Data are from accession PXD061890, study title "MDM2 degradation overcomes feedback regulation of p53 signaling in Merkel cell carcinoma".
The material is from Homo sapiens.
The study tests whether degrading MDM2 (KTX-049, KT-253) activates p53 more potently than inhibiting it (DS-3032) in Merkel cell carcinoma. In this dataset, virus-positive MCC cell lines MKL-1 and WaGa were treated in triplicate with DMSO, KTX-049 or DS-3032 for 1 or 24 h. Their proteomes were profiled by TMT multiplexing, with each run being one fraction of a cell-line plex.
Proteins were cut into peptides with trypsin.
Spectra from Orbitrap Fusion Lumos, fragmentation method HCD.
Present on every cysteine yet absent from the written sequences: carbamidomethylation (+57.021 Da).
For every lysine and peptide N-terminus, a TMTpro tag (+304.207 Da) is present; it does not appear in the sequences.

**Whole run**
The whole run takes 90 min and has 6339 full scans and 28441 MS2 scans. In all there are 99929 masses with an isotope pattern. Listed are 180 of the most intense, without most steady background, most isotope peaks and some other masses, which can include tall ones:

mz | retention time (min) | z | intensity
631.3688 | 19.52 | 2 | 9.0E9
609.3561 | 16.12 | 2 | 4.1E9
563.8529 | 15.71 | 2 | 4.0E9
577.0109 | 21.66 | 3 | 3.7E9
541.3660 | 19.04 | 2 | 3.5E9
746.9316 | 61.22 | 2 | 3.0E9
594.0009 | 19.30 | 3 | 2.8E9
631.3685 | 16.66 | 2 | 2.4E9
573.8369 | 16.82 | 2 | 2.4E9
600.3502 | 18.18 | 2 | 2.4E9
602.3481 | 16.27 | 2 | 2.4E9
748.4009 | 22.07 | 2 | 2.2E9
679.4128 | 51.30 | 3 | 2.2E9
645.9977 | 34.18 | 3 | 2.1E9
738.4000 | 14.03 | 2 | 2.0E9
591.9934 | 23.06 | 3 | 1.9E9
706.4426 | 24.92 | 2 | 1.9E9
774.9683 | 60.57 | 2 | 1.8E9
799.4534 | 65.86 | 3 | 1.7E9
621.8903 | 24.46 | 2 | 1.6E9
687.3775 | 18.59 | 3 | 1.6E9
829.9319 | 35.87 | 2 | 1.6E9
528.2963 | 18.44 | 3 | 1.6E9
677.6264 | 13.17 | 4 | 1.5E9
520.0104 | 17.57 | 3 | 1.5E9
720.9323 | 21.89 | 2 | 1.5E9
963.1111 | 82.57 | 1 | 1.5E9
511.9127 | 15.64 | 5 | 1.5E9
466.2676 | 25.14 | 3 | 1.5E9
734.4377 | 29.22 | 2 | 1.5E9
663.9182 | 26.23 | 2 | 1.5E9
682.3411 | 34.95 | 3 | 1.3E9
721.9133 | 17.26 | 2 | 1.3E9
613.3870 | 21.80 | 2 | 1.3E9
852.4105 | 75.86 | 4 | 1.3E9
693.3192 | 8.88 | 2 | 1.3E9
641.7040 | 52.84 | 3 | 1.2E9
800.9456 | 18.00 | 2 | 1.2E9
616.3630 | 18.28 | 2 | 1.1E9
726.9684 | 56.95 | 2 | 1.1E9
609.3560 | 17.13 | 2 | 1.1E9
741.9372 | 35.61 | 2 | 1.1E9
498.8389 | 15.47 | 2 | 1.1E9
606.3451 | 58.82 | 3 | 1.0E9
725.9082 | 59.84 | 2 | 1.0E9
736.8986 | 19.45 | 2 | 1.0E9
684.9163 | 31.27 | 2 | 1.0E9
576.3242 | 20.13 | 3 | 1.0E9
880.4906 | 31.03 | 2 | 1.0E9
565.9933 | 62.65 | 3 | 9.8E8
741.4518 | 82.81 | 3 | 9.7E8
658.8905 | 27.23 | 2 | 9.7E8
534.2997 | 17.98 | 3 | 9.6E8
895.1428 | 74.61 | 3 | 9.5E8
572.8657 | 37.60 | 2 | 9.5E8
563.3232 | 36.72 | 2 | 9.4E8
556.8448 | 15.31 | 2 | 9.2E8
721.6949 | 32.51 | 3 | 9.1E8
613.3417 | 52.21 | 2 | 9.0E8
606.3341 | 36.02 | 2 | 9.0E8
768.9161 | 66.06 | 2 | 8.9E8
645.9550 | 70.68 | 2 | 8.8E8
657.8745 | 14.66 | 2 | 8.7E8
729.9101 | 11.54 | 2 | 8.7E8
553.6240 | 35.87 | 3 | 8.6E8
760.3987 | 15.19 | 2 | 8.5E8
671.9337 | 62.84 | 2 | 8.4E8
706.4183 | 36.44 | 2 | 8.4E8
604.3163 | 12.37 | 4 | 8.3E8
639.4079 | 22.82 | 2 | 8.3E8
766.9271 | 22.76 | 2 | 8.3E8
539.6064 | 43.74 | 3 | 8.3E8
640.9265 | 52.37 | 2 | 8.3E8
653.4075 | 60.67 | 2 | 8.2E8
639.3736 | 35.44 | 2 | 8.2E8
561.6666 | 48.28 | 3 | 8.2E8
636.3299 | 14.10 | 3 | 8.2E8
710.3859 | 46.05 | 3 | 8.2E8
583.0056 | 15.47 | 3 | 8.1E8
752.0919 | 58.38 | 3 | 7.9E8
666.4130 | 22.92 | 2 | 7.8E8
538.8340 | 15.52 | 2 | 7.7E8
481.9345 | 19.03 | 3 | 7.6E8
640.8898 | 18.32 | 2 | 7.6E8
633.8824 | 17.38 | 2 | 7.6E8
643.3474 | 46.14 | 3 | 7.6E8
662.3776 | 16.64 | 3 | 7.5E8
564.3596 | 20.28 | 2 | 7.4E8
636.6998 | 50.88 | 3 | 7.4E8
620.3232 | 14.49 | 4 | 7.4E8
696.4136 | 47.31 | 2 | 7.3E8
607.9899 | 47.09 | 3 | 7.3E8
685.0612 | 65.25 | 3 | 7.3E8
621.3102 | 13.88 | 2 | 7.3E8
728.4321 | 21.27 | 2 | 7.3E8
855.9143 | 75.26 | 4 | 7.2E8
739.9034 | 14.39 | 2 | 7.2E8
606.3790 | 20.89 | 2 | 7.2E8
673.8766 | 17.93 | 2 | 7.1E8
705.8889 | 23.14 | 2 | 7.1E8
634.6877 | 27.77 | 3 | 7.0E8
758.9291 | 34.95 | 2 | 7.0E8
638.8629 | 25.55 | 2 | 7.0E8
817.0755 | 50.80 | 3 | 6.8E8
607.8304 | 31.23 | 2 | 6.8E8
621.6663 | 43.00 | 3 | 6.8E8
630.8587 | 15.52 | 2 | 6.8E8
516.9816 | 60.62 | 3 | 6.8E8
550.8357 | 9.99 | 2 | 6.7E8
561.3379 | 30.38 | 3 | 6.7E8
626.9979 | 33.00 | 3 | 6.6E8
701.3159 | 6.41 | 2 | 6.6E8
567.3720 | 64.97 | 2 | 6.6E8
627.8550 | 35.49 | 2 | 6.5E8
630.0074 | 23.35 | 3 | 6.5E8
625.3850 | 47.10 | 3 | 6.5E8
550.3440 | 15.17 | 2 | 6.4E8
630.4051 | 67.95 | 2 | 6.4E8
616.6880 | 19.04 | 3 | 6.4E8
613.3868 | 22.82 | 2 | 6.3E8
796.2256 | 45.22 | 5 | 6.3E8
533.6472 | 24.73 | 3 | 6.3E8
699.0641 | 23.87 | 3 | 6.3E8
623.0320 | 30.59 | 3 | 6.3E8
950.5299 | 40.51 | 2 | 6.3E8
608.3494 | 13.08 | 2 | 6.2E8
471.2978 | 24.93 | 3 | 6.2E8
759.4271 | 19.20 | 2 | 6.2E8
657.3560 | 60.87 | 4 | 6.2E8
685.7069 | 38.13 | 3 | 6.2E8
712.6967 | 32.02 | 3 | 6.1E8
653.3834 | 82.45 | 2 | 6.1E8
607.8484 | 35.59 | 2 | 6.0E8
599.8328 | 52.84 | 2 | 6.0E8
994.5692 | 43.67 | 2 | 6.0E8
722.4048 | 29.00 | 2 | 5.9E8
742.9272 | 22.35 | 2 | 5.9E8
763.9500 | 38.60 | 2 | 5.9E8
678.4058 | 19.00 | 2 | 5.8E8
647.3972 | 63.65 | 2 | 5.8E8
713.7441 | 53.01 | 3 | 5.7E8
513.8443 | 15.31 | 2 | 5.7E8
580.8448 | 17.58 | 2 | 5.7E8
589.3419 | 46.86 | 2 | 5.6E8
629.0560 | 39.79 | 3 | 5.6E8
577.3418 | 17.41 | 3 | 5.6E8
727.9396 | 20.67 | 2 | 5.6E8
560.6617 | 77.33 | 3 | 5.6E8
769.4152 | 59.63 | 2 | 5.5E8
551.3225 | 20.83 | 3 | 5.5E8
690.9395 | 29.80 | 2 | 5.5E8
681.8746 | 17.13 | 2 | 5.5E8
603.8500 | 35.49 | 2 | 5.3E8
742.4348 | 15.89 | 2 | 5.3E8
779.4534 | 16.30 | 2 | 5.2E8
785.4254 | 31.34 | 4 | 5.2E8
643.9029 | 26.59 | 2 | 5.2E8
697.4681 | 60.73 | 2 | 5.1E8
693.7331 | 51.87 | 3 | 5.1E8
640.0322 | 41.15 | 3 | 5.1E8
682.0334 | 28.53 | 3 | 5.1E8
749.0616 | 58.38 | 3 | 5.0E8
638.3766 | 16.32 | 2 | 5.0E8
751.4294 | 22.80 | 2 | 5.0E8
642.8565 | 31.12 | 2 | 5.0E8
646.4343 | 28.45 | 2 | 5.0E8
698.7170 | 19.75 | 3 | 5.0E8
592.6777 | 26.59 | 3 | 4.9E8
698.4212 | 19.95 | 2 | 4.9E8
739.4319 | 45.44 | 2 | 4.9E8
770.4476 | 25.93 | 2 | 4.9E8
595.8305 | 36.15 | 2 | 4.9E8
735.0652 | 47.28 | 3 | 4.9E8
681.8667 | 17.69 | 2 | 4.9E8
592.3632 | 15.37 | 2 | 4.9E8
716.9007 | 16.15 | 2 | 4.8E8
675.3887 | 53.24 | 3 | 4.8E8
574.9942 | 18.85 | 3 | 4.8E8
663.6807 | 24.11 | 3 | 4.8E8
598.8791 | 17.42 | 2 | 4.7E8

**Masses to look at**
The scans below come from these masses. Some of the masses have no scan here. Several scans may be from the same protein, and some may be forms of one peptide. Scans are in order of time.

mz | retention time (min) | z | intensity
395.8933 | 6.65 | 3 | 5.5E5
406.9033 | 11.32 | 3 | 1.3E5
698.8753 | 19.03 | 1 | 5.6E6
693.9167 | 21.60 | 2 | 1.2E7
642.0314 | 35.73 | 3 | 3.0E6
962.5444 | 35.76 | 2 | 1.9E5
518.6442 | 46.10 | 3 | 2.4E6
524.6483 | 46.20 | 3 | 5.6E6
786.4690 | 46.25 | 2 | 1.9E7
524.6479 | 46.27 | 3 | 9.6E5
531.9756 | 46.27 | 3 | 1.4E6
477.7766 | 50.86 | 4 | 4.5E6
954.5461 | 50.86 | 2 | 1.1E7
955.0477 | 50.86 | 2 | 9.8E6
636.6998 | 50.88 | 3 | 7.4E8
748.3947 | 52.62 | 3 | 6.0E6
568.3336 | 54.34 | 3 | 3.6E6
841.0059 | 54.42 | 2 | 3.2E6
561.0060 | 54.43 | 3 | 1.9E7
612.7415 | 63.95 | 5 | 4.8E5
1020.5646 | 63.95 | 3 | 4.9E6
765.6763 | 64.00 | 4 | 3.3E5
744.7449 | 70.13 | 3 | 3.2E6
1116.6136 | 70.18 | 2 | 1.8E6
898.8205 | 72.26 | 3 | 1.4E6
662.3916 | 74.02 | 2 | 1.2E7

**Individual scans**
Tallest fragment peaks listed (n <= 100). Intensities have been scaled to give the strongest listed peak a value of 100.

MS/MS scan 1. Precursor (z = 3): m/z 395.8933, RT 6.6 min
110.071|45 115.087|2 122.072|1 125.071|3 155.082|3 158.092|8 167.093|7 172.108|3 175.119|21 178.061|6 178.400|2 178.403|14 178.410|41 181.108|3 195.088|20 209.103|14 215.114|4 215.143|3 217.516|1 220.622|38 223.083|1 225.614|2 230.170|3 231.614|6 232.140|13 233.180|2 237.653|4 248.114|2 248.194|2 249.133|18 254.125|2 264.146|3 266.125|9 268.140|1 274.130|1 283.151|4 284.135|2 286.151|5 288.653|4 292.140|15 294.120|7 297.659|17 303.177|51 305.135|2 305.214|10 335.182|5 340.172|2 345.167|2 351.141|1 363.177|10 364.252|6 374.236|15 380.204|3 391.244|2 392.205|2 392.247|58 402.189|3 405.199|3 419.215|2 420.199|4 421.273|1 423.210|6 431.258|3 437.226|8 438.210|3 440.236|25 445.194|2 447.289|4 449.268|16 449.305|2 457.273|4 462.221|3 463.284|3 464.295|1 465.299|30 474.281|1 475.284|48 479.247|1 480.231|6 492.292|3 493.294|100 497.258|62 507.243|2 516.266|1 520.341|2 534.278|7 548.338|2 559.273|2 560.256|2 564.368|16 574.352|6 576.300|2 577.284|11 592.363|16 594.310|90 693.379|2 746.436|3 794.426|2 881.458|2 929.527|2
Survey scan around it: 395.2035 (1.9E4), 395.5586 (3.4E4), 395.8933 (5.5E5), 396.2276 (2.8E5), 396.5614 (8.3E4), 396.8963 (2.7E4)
First choice: STVPGHAGR [99%]
From: Purine nucleoside phosphorylase (PNP, P00491)
Annotated peaks: 175.119 -> y1 +R, 232.140 -> y2 +G, 303.177 -> y3 +A, 440.236 -> y4 +H, 220.622 -> y4++, 497.258 -> y5 +G, 249.133 -> y5++, 594.310 -> y6 +P, 297.659 -> y6++, 693.379 -> y7 +V, 794.426 -> y8 +T, 392.247 -> b1 +S, 493.294 -> b2 +T, 592.363 -> b3 +V, 746.436 -> b5 +PG, 158.092 -> y1-NH3, 215.114 -> y2-NH3, 286.151 -> y3-NH3, 423.210 -> y4-NH3, 480.231 -> y5-NH3, 577.284 -> y6-NH3, 475.284 -> b2-H2O, 574.352 -> b3-H2O, 364.252 -> a1, 465.299 -> a2, 564.368 -> a3, 155.082 -> internal-PG, 167.093 -> internal-GH-CO, 181.108 -> internal-HA-CO, 195.088 -> internal-GH, 209.103 -> internal-HA, 266.125 -> internal-GHA, 292.140 -> internal-PGH, 363.177 -> internal-PGHA, 420.199 -> internal-PGHAG, 110.071 -> imm. H, 305.214 -> cleaved tag

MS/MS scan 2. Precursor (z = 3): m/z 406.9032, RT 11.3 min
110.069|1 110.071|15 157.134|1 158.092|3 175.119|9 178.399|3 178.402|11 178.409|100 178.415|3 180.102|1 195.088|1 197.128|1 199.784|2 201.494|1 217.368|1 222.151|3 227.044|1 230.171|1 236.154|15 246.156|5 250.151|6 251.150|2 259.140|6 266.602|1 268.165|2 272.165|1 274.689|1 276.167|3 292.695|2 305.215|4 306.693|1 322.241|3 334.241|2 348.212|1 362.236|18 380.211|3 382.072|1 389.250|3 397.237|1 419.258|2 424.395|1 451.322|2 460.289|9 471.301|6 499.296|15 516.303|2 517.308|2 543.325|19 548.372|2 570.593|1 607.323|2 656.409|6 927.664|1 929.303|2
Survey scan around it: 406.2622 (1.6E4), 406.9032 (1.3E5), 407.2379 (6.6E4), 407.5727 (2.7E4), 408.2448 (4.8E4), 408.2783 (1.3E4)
First choice: GHLM[Oxidation]AITR [99%]
From: DNA-directed RNA polymerase II subunit RPB1 (POLR2A, P24928)
Annotated peaks: 175.119 -> y1 +R, 276.167 -> y2 +T, 389.250 -> y3 +I, 460.289 -> y4 +A, 607.323 -> y5 +M[Oxidation], 362.236 -> b1 +G, 499.296 -> b2 +H, 250.151 -> b2++, 306.693 -> b3++ +L, 380.211 -> b4++ +M[Oxidation], 158.092 -> y1-NH3, 259.140 -> y2-NH3, 543.325 -> y5-CH4SO, 656.409 -> y6-CH4SO, 334.241 -> a1, 471.301 -> a2, 110.071 -> imm. H, 305.215 -> cleaved tag

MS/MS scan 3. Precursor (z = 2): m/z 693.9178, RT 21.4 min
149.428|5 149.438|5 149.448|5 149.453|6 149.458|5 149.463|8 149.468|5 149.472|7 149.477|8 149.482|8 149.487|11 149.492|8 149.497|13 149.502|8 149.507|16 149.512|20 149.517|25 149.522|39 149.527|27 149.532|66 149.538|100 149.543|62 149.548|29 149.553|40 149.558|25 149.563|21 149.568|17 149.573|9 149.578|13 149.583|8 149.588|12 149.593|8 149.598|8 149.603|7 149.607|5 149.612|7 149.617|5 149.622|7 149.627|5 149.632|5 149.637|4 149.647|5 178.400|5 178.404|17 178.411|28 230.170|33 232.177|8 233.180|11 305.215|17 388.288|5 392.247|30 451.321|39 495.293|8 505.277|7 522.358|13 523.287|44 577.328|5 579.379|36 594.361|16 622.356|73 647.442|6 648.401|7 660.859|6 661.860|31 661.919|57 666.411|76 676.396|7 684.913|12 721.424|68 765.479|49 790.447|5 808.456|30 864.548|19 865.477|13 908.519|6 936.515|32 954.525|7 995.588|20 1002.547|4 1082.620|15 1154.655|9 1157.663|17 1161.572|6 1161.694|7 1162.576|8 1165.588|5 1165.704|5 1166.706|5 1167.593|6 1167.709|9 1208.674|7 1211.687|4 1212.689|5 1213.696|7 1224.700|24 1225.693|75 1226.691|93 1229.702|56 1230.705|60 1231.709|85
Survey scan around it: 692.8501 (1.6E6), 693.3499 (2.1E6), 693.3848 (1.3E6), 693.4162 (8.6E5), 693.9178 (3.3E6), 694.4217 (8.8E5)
First choice: SMVVSGAK [99%]
From: DNA-directed RNA polymerase II subunit RPB1 (POLR2A, P24928)
Annotated peaks: 451.321 -> y1 +K, 522.358 -> y2 +A, 579.379 -> y3 +G, 666.411 -> y4 +S, 765.479 -> y5 +V, 864.548 -> y6 +V, 995.588 -> y7 +M, 392.247 -> b1 +S, 523.287 -> b2 +M, 622.356 -> b3 +V, 721.424 -> b4 +V, 808.456 -> b5 +S, 865.477 -> b6 +G, 936.515 -> b7 +A, 648.401 -> y4-H2O, 505.277 -> b2-H2O, 790.447 -> b5-H2O, 495.293 -> a2, 594.361 -> a3, 908.519 -> a7, 684.913 -> p-H2O++, 305.215 -> cleaved tag

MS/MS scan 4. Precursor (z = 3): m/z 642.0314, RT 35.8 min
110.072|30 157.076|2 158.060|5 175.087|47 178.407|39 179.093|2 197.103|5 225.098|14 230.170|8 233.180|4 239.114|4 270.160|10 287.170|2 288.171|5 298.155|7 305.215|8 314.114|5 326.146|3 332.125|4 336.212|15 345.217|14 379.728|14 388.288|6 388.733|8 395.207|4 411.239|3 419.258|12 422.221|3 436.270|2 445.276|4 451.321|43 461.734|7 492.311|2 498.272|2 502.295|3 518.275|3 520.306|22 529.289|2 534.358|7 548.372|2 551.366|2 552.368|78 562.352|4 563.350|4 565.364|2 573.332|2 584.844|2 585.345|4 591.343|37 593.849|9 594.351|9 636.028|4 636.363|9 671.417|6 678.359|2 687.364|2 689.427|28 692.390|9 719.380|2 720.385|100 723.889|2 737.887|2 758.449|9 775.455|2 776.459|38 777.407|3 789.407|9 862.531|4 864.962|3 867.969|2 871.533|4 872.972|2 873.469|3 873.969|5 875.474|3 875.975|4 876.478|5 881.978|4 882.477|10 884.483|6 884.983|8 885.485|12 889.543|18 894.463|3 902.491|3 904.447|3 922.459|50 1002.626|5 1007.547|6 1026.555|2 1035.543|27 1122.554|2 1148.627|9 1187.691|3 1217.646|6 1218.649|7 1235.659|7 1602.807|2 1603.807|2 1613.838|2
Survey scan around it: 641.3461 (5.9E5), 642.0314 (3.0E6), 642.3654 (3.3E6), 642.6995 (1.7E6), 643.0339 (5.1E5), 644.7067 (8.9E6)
First choice: NTAEW[Oxidation]LLSHTK [90%]
From: Purine nucleoside phosphorylase (PNP, P00491)
Annotated peaks: 451.321 -> y1 +K, 552.368 -> y2 +T, 689.427 -> y3 +H, 345.217 -> y3++, 776.459 -> y4 +S, 388.733 -> y4++, 889.543 -> y5 +L, 445.276 -> y5++, 1002.626 -> y6 +L, 419.258 -> b1 +N, 520.306 -> b2 +T, 591.343 -> b3 +A, 720.385 -> b4 +E, 922.459 -> b5 +W[Oxidation], 1035.543 -> b6 +L, 1148.627 -> b7 +L, 1235.659 -> b8 +S, 534.358 -> y2-H2O, 671.417 -> y3-H2O, 336.212 -> y3-H2O++, 758.449 -> y4-H2O, 379.728 -> y4-H2O++, 871.533 -> y5-H2O, 436.270 -> y5-H2O++, 593.849 -> y7-H2O++, 502.295 -> b2-H2O, 573.332 -> b3-H2O, 904.447 -> b5-H2O, 1217.646 -> b8-H2O, 492.311 -> a2, 563.350 -> a3, 692.390 -> a4, 894.463 -> a5, 1007.547 -> a6, 636.028 -> p-H2O+++, 197.103 -> internal-SH-CO, 225.098 -> internal-SH, 239.114 -> internal-HT, 314.114 -> internal-EW[Oxidation]-H2O, 326.146 -> internal-SHT, 332.125 -> internal-EW[Oxidation], 110.072 -> imm. H, 305.215 -> cleaved tag, 594.351 -> y7-H2O++ isotope, 636.363 -> p-H2O+++ isotope, 1218.649 -> b8-H2O isotope

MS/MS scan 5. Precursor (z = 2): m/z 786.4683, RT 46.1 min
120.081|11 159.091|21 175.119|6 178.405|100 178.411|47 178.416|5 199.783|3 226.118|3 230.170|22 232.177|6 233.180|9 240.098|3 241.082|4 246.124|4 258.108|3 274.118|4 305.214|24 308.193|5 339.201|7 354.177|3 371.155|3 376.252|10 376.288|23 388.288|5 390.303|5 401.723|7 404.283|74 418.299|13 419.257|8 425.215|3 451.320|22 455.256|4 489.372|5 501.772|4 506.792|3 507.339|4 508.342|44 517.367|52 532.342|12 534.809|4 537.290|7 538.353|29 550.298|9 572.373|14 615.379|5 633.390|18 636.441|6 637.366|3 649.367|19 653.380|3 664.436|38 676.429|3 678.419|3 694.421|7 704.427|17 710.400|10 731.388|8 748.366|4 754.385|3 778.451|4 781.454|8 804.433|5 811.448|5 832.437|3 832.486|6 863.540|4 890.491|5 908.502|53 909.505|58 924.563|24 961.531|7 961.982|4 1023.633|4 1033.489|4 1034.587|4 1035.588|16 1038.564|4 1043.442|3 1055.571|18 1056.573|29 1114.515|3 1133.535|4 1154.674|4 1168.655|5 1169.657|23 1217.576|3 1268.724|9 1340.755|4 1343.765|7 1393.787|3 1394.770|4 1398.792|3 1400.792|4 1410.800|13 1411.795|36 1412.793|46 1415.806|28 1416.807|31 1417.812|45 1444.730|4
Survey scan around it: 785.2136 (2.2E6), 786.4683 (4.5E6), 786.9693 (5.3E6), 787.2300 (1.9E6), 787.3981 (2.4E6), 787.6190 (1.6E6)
First choice: VIFPTGDSK [99%]
From: DNA-directed RNA polymerase II subunit RPB1 (POLR2A, P24928)
Annotated peaks: 451.320 -> y1 +K, 538.353 -> y2 +S, 653.380 -> y3 +D, 710.400 -> y4 +G, 811.448 -> y5 +T, 908.502 -> y6 +P, 1055.571 -> y7 +F, 1168.655 -> y8 +I, 404.283 -> b1 +V, 517.367 -> b2 +I, 664.436 -> b3 +F, 1034.587 -> b7, 890.491 -> y6-H2O, 376.288 -> a1, 489.372 -> a2, 636.441 -> a3, 371.155 -> internal-PTGD, 120.081 -> imm. F, 305.214 -> cleaved tag, 909.505 -> y6 isotope

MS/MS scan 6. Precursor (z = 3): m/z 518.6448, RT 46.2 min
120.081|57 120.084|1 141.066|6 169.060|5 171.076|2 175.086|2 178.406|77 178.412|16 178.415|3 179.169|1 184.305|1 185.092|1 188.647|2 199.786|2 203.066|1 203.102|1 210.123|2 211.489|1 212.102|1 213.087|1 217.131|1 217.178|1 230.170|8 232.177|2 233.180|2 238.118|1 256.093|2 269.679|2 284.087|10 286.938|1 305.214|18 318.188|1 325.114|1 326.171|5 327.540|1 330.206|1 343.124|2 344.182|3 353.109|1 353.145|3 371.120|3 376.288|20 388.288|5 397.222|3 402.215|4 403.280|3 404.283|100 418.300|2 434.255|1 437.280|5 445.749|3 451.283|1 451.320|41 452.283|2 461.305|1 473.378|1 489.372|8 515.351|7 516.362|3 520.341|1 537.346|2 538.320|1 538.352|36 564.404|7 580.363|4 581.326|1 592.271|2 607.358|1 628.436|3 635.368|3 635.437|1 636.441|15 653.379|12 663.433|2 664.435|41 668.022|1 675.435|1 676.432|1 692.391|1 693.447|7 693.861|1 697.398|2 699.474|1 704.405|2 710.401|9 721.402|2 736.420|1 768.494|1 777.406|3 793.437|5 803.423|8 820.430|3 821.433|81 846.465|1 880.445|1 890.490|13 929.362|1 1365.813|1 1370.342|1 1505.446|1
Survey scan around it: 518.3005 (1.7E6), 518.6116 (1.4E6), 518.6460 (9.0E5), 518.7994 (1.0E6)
First choice: unknown

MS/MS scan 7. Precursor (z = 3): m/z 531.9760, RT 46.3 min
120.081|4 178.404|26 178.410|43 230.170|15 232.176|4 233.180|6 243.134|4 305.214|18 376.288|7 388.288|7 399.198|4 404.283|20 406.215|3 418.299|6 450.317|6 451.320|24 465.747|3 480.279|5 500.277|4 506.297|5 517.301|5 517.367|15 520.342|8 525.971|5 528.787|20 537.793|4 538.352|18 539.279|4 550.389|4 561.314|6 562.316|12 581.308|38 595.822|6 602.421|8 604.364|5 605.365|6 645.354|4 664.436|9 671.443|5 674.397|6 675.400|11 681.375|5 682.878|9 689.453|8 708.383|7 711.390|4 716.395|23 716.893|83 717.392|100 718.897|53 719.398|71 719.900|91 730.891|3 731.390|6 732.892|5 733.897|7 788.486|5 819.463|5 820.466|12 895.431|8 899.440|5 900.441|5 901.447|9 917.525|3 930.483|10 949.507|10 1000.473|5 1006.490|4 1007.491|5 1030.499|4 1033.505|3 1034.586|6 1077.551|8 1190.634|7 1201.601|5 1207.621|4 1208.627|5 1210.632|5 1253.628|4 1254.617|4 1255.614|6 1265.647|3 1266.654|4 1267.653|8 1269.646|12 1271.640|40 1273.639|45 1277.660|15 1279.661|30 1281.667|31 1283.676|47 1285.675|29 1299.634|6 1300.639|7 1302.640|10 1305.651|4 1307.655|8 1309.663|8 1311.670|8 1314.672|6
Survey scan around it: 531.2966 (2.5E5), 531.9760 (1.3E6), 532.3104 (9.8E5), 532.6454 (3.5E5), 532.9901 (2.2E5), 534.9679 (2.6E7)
First choice: VIFPTGDSK + a sodium ion in place of a proton (+21.982 Da) (site open) [40%]
From: DNA-directed RNA polymerase II subunit RPB1 (POLR2A, P24928), if the peptide is right
Annotated peaks: 451.320 -> y1 +K, 538.352 -> y2 +S, 930.483 -> y6, 465.747 -> y6++, 1077.551 -> y7 +F, 539.279 -> y7++, 1190.634 -> y8 +I, 595.822 -> y8++, 404.283 -> b1 +V, 517.367 -> b2 +I, 664.436 -> b3 +F, 520.342 -> y2-H2O, 376.288 -> a1, 525.971 -> p-H2O+++, 120.081 -> imm. F, 305.214 -> cleaved tag

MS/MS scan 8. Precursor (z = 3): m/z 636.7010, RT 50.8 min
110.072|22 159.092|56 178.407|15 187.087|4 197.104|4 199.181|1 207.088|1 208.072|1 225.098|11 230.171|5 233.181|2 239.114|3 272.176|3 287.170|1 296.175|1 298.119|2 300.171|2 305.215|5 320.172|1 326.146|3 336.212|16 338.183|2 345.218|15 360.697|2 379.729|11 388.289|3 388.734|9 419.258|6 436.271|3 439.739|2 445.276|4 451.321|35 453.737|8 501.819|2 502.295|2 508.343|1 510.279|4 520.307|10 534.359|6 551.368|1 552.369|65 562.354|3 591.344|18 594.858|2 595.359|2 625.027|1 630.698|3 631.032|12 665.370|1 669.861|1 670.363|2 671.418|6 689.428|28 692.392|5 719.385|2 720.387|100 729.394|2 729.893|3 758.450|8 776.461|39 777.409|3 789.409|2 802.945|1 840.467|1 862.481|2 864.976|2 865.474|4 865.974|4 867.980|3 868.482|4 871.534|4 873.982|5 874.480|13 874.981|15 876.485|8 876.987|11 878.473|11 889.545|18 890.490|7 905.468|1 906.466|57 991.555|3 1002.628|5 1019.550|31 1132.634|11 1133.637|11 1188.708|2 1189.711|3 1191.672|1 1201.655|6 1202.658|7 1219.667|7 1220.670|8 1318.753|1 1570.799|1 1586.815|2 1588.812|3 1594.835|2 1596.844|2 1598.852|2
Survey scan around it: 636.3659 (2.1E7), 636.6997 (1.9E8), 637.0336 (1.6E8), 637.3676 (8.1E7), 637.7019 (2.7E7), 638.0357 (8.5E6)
Against scan 4, this peptide measures about 15.99 Da lighter. The peaks in common include that scan's y2, y3, y3++, y4, y4++, y5, y5++ and y6. Moved by the same mass: that scan's b5 to 906.466, b6 to 1019.550, b7 to 1132.634, b8 to 1219.667.
First choice: NTAEWLLSHTK [99%]
From: Purine nucleoside phosphorylase (PNP, P00491)
Annotated peaks: 451.321 -> y1 +K, 552.369 -> y2 +T, 689.428 -> y3 +H, 345.218 -> y3++, 776.461 -> y4 +S, 388.734 -> y4++, 889.545 -> y5 +L, 445.276 -> y5++, 1002.628 -> y6 +L, 501.819 -> y6++, 1188.708 -> y7 +W, 594.858 -> y7++, 419.258 -> b1 +N, 520.307 -> b2 +T, 591.344 -> b3 +A, 720.387 -> b4 +E, 906.466 -> b5 +W, 1019.550 -> b6 +L, 1132.634 -> b7 +L, 1219.667 -> b8 +S, 729.394 -> b10++ +HT, 534.359 -> y2-H2O, 671.418 -> y3-H2O, 336.212 -> y3-H2O++, 758.450 -> y4-H2O, 379.729 -> y4-H2O++, 871.534 -> y5-H2O, 436.271 -> y5-H2O++, 502.295 -> b2-H2O, 1201.655 -> b8-H2O, 669.861 -> b9-H2O++, 692.392 -> a4, 878.473 -> a5, 991.555 -> a6, 1191.672 -> a8, 630.698 -> p-H2O+++, 631.032 -> p-NH3+++, 197.104 -> internal-SH-CO, 207.088 -> internal-SH-H2O, 225.098 -> internal-SH, 239.114 -> internal-HT, 272.176 -> internal-WL-CO, 300.171 -> internal-WL, 320.172 -> internal-LSH-H2O, 326.146 -> internal-SHT, 338.183 -> internal-LSH, 110.072 -> imm. H, 159.092 -> imm. W, 305.215 -> cleaved tag, 595.359 -> y7++ isotope, 670.363 -> b9-H2O++ isotope, 729.893 -> b10++ isotope, 1133.637 -> b7 isotope, 1189.711 -> y7 isotope, 1202.658 -> b8-H2O isotope, 1220.670 -> b8 isotope

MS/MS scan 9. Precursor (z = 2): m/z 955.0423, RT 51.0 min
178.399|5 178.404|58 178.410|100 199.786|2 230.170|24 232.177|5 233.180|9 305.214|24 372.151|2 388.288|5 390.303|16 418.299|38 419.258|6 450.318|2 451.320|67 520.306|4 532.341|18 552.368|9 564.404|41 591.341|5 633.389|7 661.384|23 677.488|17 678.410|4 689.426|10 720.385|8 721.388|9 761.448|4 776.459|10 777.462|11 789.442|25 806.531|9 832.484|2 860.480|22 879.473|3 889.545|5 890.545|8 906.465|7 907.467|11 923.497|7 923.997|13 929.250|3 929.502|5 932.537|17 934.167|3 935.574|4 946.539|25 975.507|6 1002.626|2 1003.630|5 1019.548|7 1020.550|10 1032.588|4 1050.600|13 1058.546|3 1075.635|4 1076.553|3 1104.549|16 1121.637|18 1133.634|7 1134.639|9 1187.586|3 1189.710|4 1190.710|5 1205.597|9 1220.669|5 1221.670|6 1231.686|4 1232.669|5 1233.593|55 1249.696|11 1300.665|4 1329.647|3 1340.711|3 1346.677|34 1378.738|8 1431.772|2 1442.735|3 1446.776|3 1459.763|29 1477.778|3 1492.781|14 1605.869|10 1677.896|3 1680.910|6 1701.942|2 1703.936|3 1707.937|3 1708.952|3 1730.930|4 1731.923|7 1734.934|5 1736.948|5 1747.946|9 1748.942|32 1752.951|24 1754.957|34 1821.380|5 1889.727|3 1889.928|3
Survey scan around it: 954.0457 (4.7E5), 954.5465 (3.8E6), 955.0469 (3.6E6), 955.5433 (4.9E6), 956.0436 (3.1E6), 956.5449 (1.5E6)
First choice: NTAEWLLSHTK isolated at M+1 [90%]
From: Purine nucleoside phosphorylase (PNP, P00491)
Annotated peaks: 451.320 -> y1 +K, 552.368 -> y2 +T, 689.426 -> y3 +H, 776.459 -> y4 +S, 889.545 -> y5 +L, 1002.626 -> y6 +L, 419.258 -> b1 +N, 520.306 -> b2 +T, 591.341 -> b3 +A, 720.385 -> b4 +E, 906.465 -> b5 +W, 1019.548 -> b6 +L, 305.214 -> cleaved tag, 721.388 -> b4 isotope, 777.462 -> y4 isotope, 890.545 -> y5 isotope, 907.467 -> b5 isotope, 1003.630 -> y6 isotope, 1020.550 -> b6 isotope

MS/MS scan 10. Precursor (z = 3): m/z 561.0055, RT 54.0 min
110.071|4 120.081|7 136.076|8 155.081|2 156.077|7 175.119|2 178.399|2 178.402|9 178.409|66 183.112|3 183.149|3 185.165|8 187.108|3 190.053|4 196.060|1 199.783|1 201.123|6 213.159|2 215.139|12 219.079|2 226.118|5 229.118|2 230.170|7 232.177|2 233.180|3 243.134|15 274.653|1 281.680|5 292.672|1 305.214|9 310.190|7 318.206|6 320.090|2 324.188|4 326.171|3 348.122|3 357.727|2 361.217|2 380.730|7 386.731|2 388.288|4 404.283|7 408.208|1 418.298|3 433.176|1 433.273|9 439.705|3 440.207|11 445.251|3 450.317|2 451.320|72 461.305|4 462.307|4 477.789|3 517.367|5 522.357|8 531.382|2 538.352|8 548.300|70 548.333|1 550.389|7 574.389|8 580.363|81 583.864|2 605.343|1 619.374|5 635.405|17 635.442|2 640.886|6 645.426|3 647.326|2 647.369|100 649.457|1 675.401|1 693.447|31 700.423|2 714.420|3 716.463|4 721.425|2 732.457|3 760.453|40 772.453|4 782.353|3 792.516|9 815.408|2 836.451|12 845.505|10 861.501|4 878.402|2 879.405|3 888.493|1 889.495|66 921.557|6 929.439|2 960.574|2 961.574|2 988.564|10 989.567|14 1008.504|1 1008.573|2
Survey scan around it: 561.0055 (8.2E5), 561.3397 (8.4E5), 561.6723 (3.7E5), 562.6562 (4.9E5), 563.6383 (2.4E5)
First choice: QDVIEVIEK [99%]
From: DNA-directed RNA polymerase II subunit RPB1 (POLR2A, P24928)
Annotated peaks: 451.320 -> y1 +K, 580.363 -> y2 +E, 693.447 -> y3 +I, 792.516 -> y4 +V, 921.557 -> y5 +E, 433.273 -> b1 +Q, 548.300 -> b2 +D, 647.369 -> b3 +V, 760.453 -> b4 +I, 889.495 -> b5 +E, 988.564 -> b6 +V, 281.680 -> y2-H2O++, 619.374 -> a3, 732.457 -> a4, 861.501 -> a5, 960.574 -> a6, 185.165 -> internal-VI-CO, 201.123 -> internal-EV-CO, 213.159 -> internal-VI, 215.139 -> internal-IE-CO, 229.118 -> internal-EV, 243.134 -> internal-IE, 305.214 -> cleaved tag, 961.574 -> a6 isotope

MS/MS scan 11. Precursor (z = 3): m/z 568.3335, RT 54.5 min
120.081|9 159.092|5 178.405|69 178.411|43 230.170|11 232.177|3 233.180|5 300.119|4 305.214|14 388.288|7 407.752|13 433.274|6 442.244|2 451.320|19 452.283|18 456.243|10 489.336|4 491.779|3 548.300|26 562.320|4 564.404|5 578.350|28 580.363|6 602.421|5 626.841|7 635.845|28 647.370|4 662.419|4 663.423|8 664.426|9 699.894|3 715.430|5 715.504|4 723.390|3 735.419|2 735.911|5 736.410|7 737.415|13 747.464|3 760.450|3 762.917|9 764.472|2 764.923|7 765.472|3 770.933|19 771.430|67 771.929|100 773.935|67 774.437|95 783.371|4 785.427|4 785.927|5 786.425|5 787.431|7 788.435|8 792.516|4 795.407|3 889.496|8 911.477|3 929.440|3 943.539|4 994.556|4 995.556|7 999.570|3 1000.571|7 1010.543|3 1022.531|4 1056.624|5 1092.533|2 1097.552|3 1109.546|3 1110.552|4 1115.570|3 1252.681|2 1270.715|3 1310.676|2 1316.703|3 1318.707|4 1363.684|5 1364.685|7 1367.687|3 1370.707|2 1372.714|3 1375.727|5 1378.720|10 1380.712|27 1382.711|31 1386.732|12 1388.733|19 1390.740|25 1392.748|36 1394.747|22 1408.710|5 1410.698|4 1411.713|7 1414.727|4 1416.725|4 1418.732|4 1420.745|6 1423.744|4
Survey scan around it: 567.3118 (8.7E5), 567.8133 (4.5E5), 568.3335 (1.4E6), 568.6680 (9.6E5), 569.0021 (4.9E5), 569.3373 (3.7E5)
First choice: QDVIEVIEK, carrying a sodium ion in place of a proton (+21.982 Da) at an undetermined site [40%]
From: DNA-directed RNA polymerase II subunit RPB1 (POLR2A, P24928), if the peptide is right
Annotated peaks: 451.320 -> y1 +K, 580.363 -> y2 +E, 792.516 -> y4 +VI, 943.539 -> y5 +E[Cation:Na], 1056.624 -> y6 +I, 578.350 -> y7++ +V, 1270.715 -> y8 +D, 433.274 -> b1 +Q, 548.300 -> b2 +D, 647.370 -> b3 +V, 760.450 -> b4 +I, 911.477 -> b5 +E[Cation:Na], 1010.543 -> b6 +V, 1252.681 -> b8 +IE, 305.214 -> cleaved tag

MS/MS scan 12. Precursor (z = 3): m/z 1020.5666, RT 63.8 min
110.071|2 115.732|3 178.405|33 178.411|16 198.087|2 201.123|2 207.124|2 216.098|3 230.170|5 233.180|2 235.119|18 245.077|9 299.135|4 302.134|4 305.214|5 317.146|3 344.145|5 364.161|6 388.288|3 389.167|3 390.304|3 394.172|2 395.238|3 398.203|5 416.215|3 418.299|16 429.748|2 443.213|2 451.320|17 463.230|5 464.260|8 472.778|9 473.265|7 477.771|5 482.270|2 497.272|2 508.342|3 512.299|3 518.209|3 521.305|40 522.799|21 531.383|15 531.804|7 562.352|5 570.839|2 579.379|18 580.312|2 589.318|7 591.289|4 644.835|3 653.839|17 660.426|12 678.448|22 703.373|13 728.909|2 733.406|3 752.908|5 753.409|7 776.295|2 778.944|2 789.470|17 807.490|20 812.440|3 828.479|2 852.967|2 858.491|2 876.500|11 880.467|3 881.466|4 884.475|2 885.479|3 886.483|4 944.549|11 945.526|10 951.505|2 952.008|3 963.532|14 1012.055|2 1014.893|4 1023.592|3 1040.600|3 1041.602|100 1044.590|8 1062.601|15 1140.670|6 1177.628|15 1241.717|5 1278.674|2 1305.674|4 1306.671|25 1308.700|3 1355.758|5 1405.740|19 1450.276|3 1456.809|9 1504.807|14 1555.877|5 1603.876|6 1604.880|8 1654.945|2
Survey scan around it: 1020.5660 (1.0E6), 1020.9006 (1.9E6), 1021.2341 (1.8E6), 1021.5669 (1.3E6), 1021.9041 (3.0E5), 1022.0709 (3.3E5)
First choice: LIEESSVDEVVVTNTVPHEVQK [99%]
From: Phosphoribosyl pyrophosphate synthase-associated protein 1 (PRPSAP1, Q14558)
Annotated peaks: 451.320 -> y1 +K, 579.379 -> y2 +Q, 678.448 -> y3 +V, 807.490 -> y4 +E, 944.549 -> y5 +H, 472.778 -> y5++, 1041.602 -> y6 +P, 521.305 -> y6++, 1140.670 -> y7 +V, 570.839 -> y7++, 1241.717 -> y8 +T, 1355.758 -> y9 +N, 1456.809 -> y10 +T, 728.909 -> y10++, 1555.877 -> y11 +V, 1654.945 -> y12 +V, 881.466 -> y21+++, 418.299 -> b1 +L, 531.383 -> b2 +I, 660.426 -> b3 +E, 789.470 -> b4 +E, 876.500 -> b5 +S, 963.532 -> b6 +S, 1062.601 -> b7 +V, 1177.628 -> b8 +D, 1306.671 -> b9 +E, 1405.740 -> b10 +V, 1504.807 -> b11 +V, 1603.876 -> b12 +V, 562.352 -> y2-NH3, 1023.592 -> y6-H2O, 512.299 -> y6-H2O++, 858.491 -> b5-H2O, 945.526 -> b6-H2O, 1044.590 -> b7-H2O, 390.304 -> a1, 1278.674 -> a9, 1014.893 -> p-NH3+++, 198.087 -> internal-TN-H2O, 201.123 -> internal-VT, 207.124 -> internal-PH-CO, 216.098 -> internal-TN, 235.119 -> internal-PH, 245.077 -> internal-DE, 299.135 -> internal-TNT-H2O, 302.134 -> internal-SVD, 317.146 -> internal-TNT, 344.145 -> internal-VDE, 364.161 -> internal-PHE, 389.167 -> internal-SSVD, 416.215 -> internal-VTNT, 443.213 -> internal-VDEV, 463.230 -> internal-VPHE, 591.289 -> internal-PHEVQ, 110.071 -> imm. H, 305.214 -> cleaved tag, 1604.880 -> b12 isotope

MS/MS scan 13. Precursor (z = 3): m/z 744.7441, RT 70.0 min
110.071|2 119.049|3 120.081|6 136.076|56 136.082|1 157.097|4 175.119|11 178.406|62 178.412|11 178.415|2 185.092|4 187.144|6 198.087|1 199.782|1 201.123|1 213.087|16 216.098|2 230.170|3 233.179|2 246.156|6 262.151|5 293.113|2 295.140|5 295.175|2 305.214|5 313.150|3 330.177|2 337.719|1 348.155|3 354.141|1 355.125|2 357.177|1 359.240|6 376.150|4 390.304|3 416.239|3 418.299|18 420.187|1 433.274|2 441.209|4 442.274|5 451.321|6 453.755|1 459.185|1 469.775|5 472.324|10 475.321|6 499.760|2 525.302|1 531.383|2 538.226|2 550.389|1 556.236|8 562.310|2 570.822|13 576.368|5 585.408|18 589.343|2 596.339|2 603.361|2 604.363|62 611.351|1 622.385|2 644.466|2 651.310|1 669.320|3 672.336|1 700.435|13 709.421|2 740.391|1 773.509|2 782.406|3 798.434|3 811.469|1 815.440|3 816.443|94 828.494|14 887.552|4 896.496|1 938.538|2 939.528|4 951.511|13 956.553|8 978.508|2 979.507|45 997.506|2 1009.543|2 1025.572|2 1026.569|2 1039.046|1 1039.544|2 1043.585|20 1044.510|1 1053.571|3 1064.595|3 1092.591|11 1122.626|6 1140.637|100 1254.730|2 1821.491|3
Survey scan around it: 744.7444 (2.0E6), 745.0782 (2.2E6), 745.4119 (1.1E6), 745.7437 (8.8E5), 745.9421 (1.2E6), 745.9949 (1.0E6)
First choice: LGEPDYIPSQQDILLAR [99%]
From: Guanine nucleotide-binding protein subunit alpha-13 (GNA13, Q14344)
Annotated peaks: 175.119 -> y1 +R, 246.156 -> y2 +A, 359.240 -> y3 +L, 472.324 -> y4 +L, 585.408 -> y5 +I, 700.435 -> y6 +D, 828.494 -> y7 +Q, 956.553 -> y8 +Q, 1043.585 -> y9 +S, 1140.637 -> y10 +P, 570.822 -> y10++, 418.299 -> b1 +L, 475.321 -> b2 +G, 604.363 -> b3 +E, 816.443 -> b5 +PD, 979.507 -> b6 +Y, 1092.591 -> b7 +I, 811.469 -> y7-NH3, 938.538 -> y8-H2O, 939.528 -> y8-NH3, 469.775 -> y8-H2O++, 1025.572 -> y9-H2O, 1122.626 -> y10-H2O, 562.310 -> y10-NH3++, 798.434 -> b5-H2O, 390.304 -> a1, 576.368 -> a3, 951.511 -> a6, 1064.595 -> a7, 157.097 -> internal-PS-CO, 185.092 -> internal-PS, 198.087 -> internal-SQ-H2O, 213.087 -> internal-PD, 216.098 -> internal-SQ, 295.140 -> internal-PSQ-H2O, 313.150 -> internal-PSQ, 357.177 -> internal-QDI, 376.150 -> internal-PDY, 441.209 -> internal-PSQQ, 459.185 -> internal-SQQD, 556.236 -> internal-PSQQD, 669.320 -> internal-PSQQDI, 136.076 -> imm. Y, 305.214 -> cleaved tag, 1026.569 -> y9-H2O isotope

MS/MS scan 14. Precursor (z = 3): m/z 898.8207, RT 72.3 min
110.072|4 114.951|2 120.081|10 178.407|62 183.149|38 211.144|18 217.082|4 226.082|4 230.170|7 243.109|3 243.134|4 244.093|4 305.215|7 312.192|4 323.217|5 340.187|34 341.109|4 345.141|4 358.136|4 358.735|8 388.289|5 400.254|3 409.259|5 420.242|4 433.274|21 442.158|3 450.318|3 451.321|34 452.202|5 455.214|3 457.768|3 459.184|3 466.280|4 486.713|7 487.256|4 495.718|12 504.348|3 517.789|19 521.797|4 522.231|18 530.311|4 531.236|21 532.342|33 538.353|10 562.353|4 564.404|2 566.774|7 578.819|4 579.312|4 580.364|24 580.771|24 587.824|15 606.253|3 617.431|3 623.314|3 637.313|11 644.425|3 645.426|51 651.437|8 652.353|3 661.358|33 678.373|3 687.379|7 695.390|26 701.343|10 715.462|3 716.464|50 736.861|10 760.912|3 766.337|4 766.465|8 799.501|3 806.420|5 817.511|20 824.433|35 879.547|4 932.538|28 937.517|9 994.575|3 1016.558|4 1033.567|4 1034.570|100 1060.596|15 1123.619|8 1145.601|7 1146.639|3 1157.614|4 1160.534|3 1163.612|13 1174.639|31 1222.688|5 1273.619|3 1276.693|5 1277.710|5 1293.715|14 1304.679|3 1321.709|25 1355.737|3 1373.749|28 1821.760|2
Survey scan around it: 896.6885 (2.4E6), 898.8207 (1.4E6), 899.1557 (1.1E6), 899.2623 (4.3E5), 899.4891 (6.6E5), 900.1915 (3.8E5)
First choice: QVLATDQNFPLEPIEDEK [99%]
From: Nucleic acid dioxygenase ALKBH1 (ALKBH1, Q13686)
Annotated peaks: 451.321 -> y1 +K, 580.364 -> y2 +E, 695.390 -> y3 +D, 824.433 -> y4 +E, 937.517 -> y5 +I, 1034.570 -> y6 +P, 517.789 -> y6++, 1163.612 -> y7 +E, 1276.693 -> y8 +L, 1373.749 -> y9 +P, 687.379 -> y9++, 760.912 -> y10++ +F, 433.274 -> b1 +Q, 532.342 -> b2 +V, 645.426 -> b3 +L, 716.464 -> b4 +A, 817.511 -> b5 +T, 932.538 -> b6 +D, 1060.596 -> b7 +Q, 1174.639 -> b8 +N, 1321.709 -> b9 +F, 562.353 -> y2-H2O, 806.420 -> y4-H2O, 1016.558 -> y6-H2O, 1145.601 -> y7-H2O, 1355.737 -> y9-H2O, 799.501 -> b5-H2O, 1157.614 -> b8-NH3, 1304.679 -> b9-NH3, 504.348 -> a2, 617.431 -> a3, 1146.639 -> a8, 1293.715 -> a9, 183.149 -> internal-PL-CO, 211.144 -> internal-PL, 217.082 -> internal-TD, 243.109 -> internal-QN, 243.134 -> internal-LE, 244.093 -> internal-DQ, 340.187 -> internal-PLE, 345.141 -> internal-TDQ, 358.136 -> internal-DQN, 455.214 -> internal-PIED, 459.184 -> internal-TDQN, 487.256 -> internal-FPLE, 120.081 -> imm. F, 305.215 -> cleaved tag

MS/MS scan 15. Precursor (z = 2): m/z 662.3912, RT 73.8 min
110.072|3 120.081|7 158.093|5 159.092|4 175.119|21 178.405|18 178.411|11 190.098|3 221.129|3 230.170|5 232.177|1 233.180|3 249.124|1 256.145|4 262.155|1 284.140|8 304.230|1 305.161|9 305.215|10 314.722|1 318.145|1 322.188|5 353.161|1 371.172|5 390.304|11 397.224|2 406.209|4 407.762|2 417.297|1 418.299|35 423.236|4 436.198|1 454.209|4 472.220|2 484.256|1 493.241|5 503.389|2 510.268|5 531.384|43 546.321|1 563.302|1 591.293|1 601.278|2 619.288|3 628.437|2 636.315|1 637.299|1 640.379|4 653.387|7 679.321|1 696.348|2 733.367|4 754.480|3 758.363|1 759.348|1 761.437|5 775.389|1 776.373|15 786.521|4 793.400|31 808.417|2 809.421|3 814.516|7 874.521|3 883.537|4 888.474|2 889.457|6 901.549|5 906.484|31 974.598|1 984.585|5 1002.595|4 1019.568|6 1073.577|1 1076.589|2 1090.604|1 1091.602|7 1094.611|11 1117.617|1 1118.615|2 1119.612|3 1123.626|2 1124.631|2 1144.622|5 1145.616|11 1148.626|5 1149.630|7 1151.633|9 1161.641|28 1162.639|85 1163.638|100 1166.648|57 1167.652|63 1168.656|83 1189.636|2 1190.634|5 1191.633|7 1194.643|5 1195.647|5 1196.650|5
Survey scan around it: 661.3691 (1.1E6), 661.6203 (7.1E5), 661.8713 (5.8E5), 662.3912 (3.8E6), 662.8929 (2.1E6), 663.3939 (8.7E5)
First choice: ILPWSTFR [99%]
From: DNA-directed RNA polymerase II subunit RPB1 (POLR2A, P24928)
Annotated peaks: 175.119 -> y1 +R, 322.188 -> y2 +F, 423.236 -> y3 +T, 510.268 -> y4 +S, 696.348 -> y5 +W, 793.400 -> y6 +P, 906.484 -> y7 +L, 418.299 -> b1 +I, 531.384 -> b2 +L, 628.437 -> b3 +P, 814.516 -> b4 +W, 901.549 -> b5 +S, 1002.595 -> b6 +T, 158.093 -> y1-NH3, 305.161 -> y2-NH3, 406.209 -> y3-NH3, 493.241 -> y4-NH3, 679.321 -> y5-NH3, 775.389 -> y6-H2O, 776.373 -> y6-NH3, 888.474 -> y7-H2O, 889.457 -> y7-NH3, 883.537 -> b5-H2O, 984.585 -> b6-H2O, 390.304 -> a1, 503.389 -> a2, 786.521 -> a4, 974.598 -> a6, 653.387 -> p-H2O++, 353.161 -> internal-PWS-H2O, 371.172 -> internal-PWS, 397.224 -> internal-LPW, 472.220 -> internal-PWST, 484.256 -> internal-LPWS, 619.288 -> internal-PWSTF, 120.081 -> imm. F, 159.092 -> imm. W, 305.215 -> cleaved tag

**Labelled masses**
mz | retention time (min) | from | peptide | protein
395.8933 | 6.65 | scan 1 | STVPGHAGR | PNP
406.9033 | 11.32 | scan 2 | GHLM[Oxidation]AITR | POLR2A
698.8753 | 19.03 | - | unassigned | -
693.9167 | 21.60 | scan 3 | SMVVSGAK | POLR2A
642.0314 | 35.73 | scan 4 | NTAEW[Oxidation]LLSHTK | PNP
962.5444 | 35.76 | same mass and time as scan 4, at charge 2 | NTAEW[Oxidation]LLSHTK | PNP
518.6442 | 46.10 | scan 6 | unassigned | -
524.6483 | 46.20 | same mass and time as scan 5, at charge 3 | VIFPTGDSK | POLR2A
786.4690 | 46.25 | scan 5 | VIFPTGDSK | POLR2A
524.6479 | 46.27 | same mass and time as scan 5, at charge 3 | VIFPTGDSK | POLR2A
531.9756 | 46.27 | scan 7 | VIFPTGDSK with a sodium ion in place of a proton (+21.982 Da); the site is not settled (only a guess) | POLR2A, if the peptide is right
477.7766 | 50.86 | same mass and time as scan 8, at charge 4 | NTAEWLLSHTK | PNP
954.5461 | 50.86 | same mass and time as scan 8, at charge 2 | NTAEWLLSHTK | PNP
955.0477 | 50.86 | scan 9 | NTAEWLLSHTK isolated at M+1 | PNP
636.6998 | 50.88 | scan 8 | NTAEWLLSHTK | PNP
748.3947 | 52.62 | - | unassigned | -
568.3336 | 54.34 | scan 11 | QDVIEVIEK and a sodium ion in place of a proton (+21.982 Da), position not fixed by the fragments (only a guess) | POLR2A, if the peptide is right
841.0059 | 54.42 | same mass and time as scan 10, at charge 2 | QDVIEVIEK | POLR2A
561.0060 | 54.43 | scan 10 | QDVIEVIEK | POLR2A
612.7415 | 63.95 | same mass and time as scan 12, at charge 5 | LIEESSVDEVVVTNTVPHEVQK | PRPSAP1
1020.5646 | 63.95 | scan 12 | LIEESSVDEVVVTNTVPHEVQK | PRPSAP1
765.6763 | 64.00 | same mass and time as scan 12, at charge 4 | LIEESSVDEVVVTNTVPHEVQK | PRPSAP1
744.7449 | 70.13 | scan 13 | LGEPDYIPSQQDILLAR | GNA13
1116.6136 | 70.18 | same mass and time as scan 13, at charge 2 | LGEPDYIPSQQDILLAR | GNA13
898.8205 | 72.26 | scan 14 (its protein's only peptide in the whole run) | QVLATDQNFPLEPIEDEK | ALKBH1 (rests on one peptide)
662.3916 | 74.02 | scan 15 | ILPWSTFR | POLR2A

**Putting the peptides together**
- Scans 1, 4, 8 and 9: 2 peptides of Purine nucleoside phosphorylase (PNP, P00491). These scans cover residues 12-22 and 59-67 of its 289 residues.
- Scans 2, 3, 5, 10 and 15: 5 peptides of DNA-directed RNA polymerase II subunit RPB1 (POLR2A, P24928). These scans cover residues 476-483, 711-719, 768-775, 968-976 and 1409-1416 of its 1970 residues. Scans 7 and 11 may belong here too.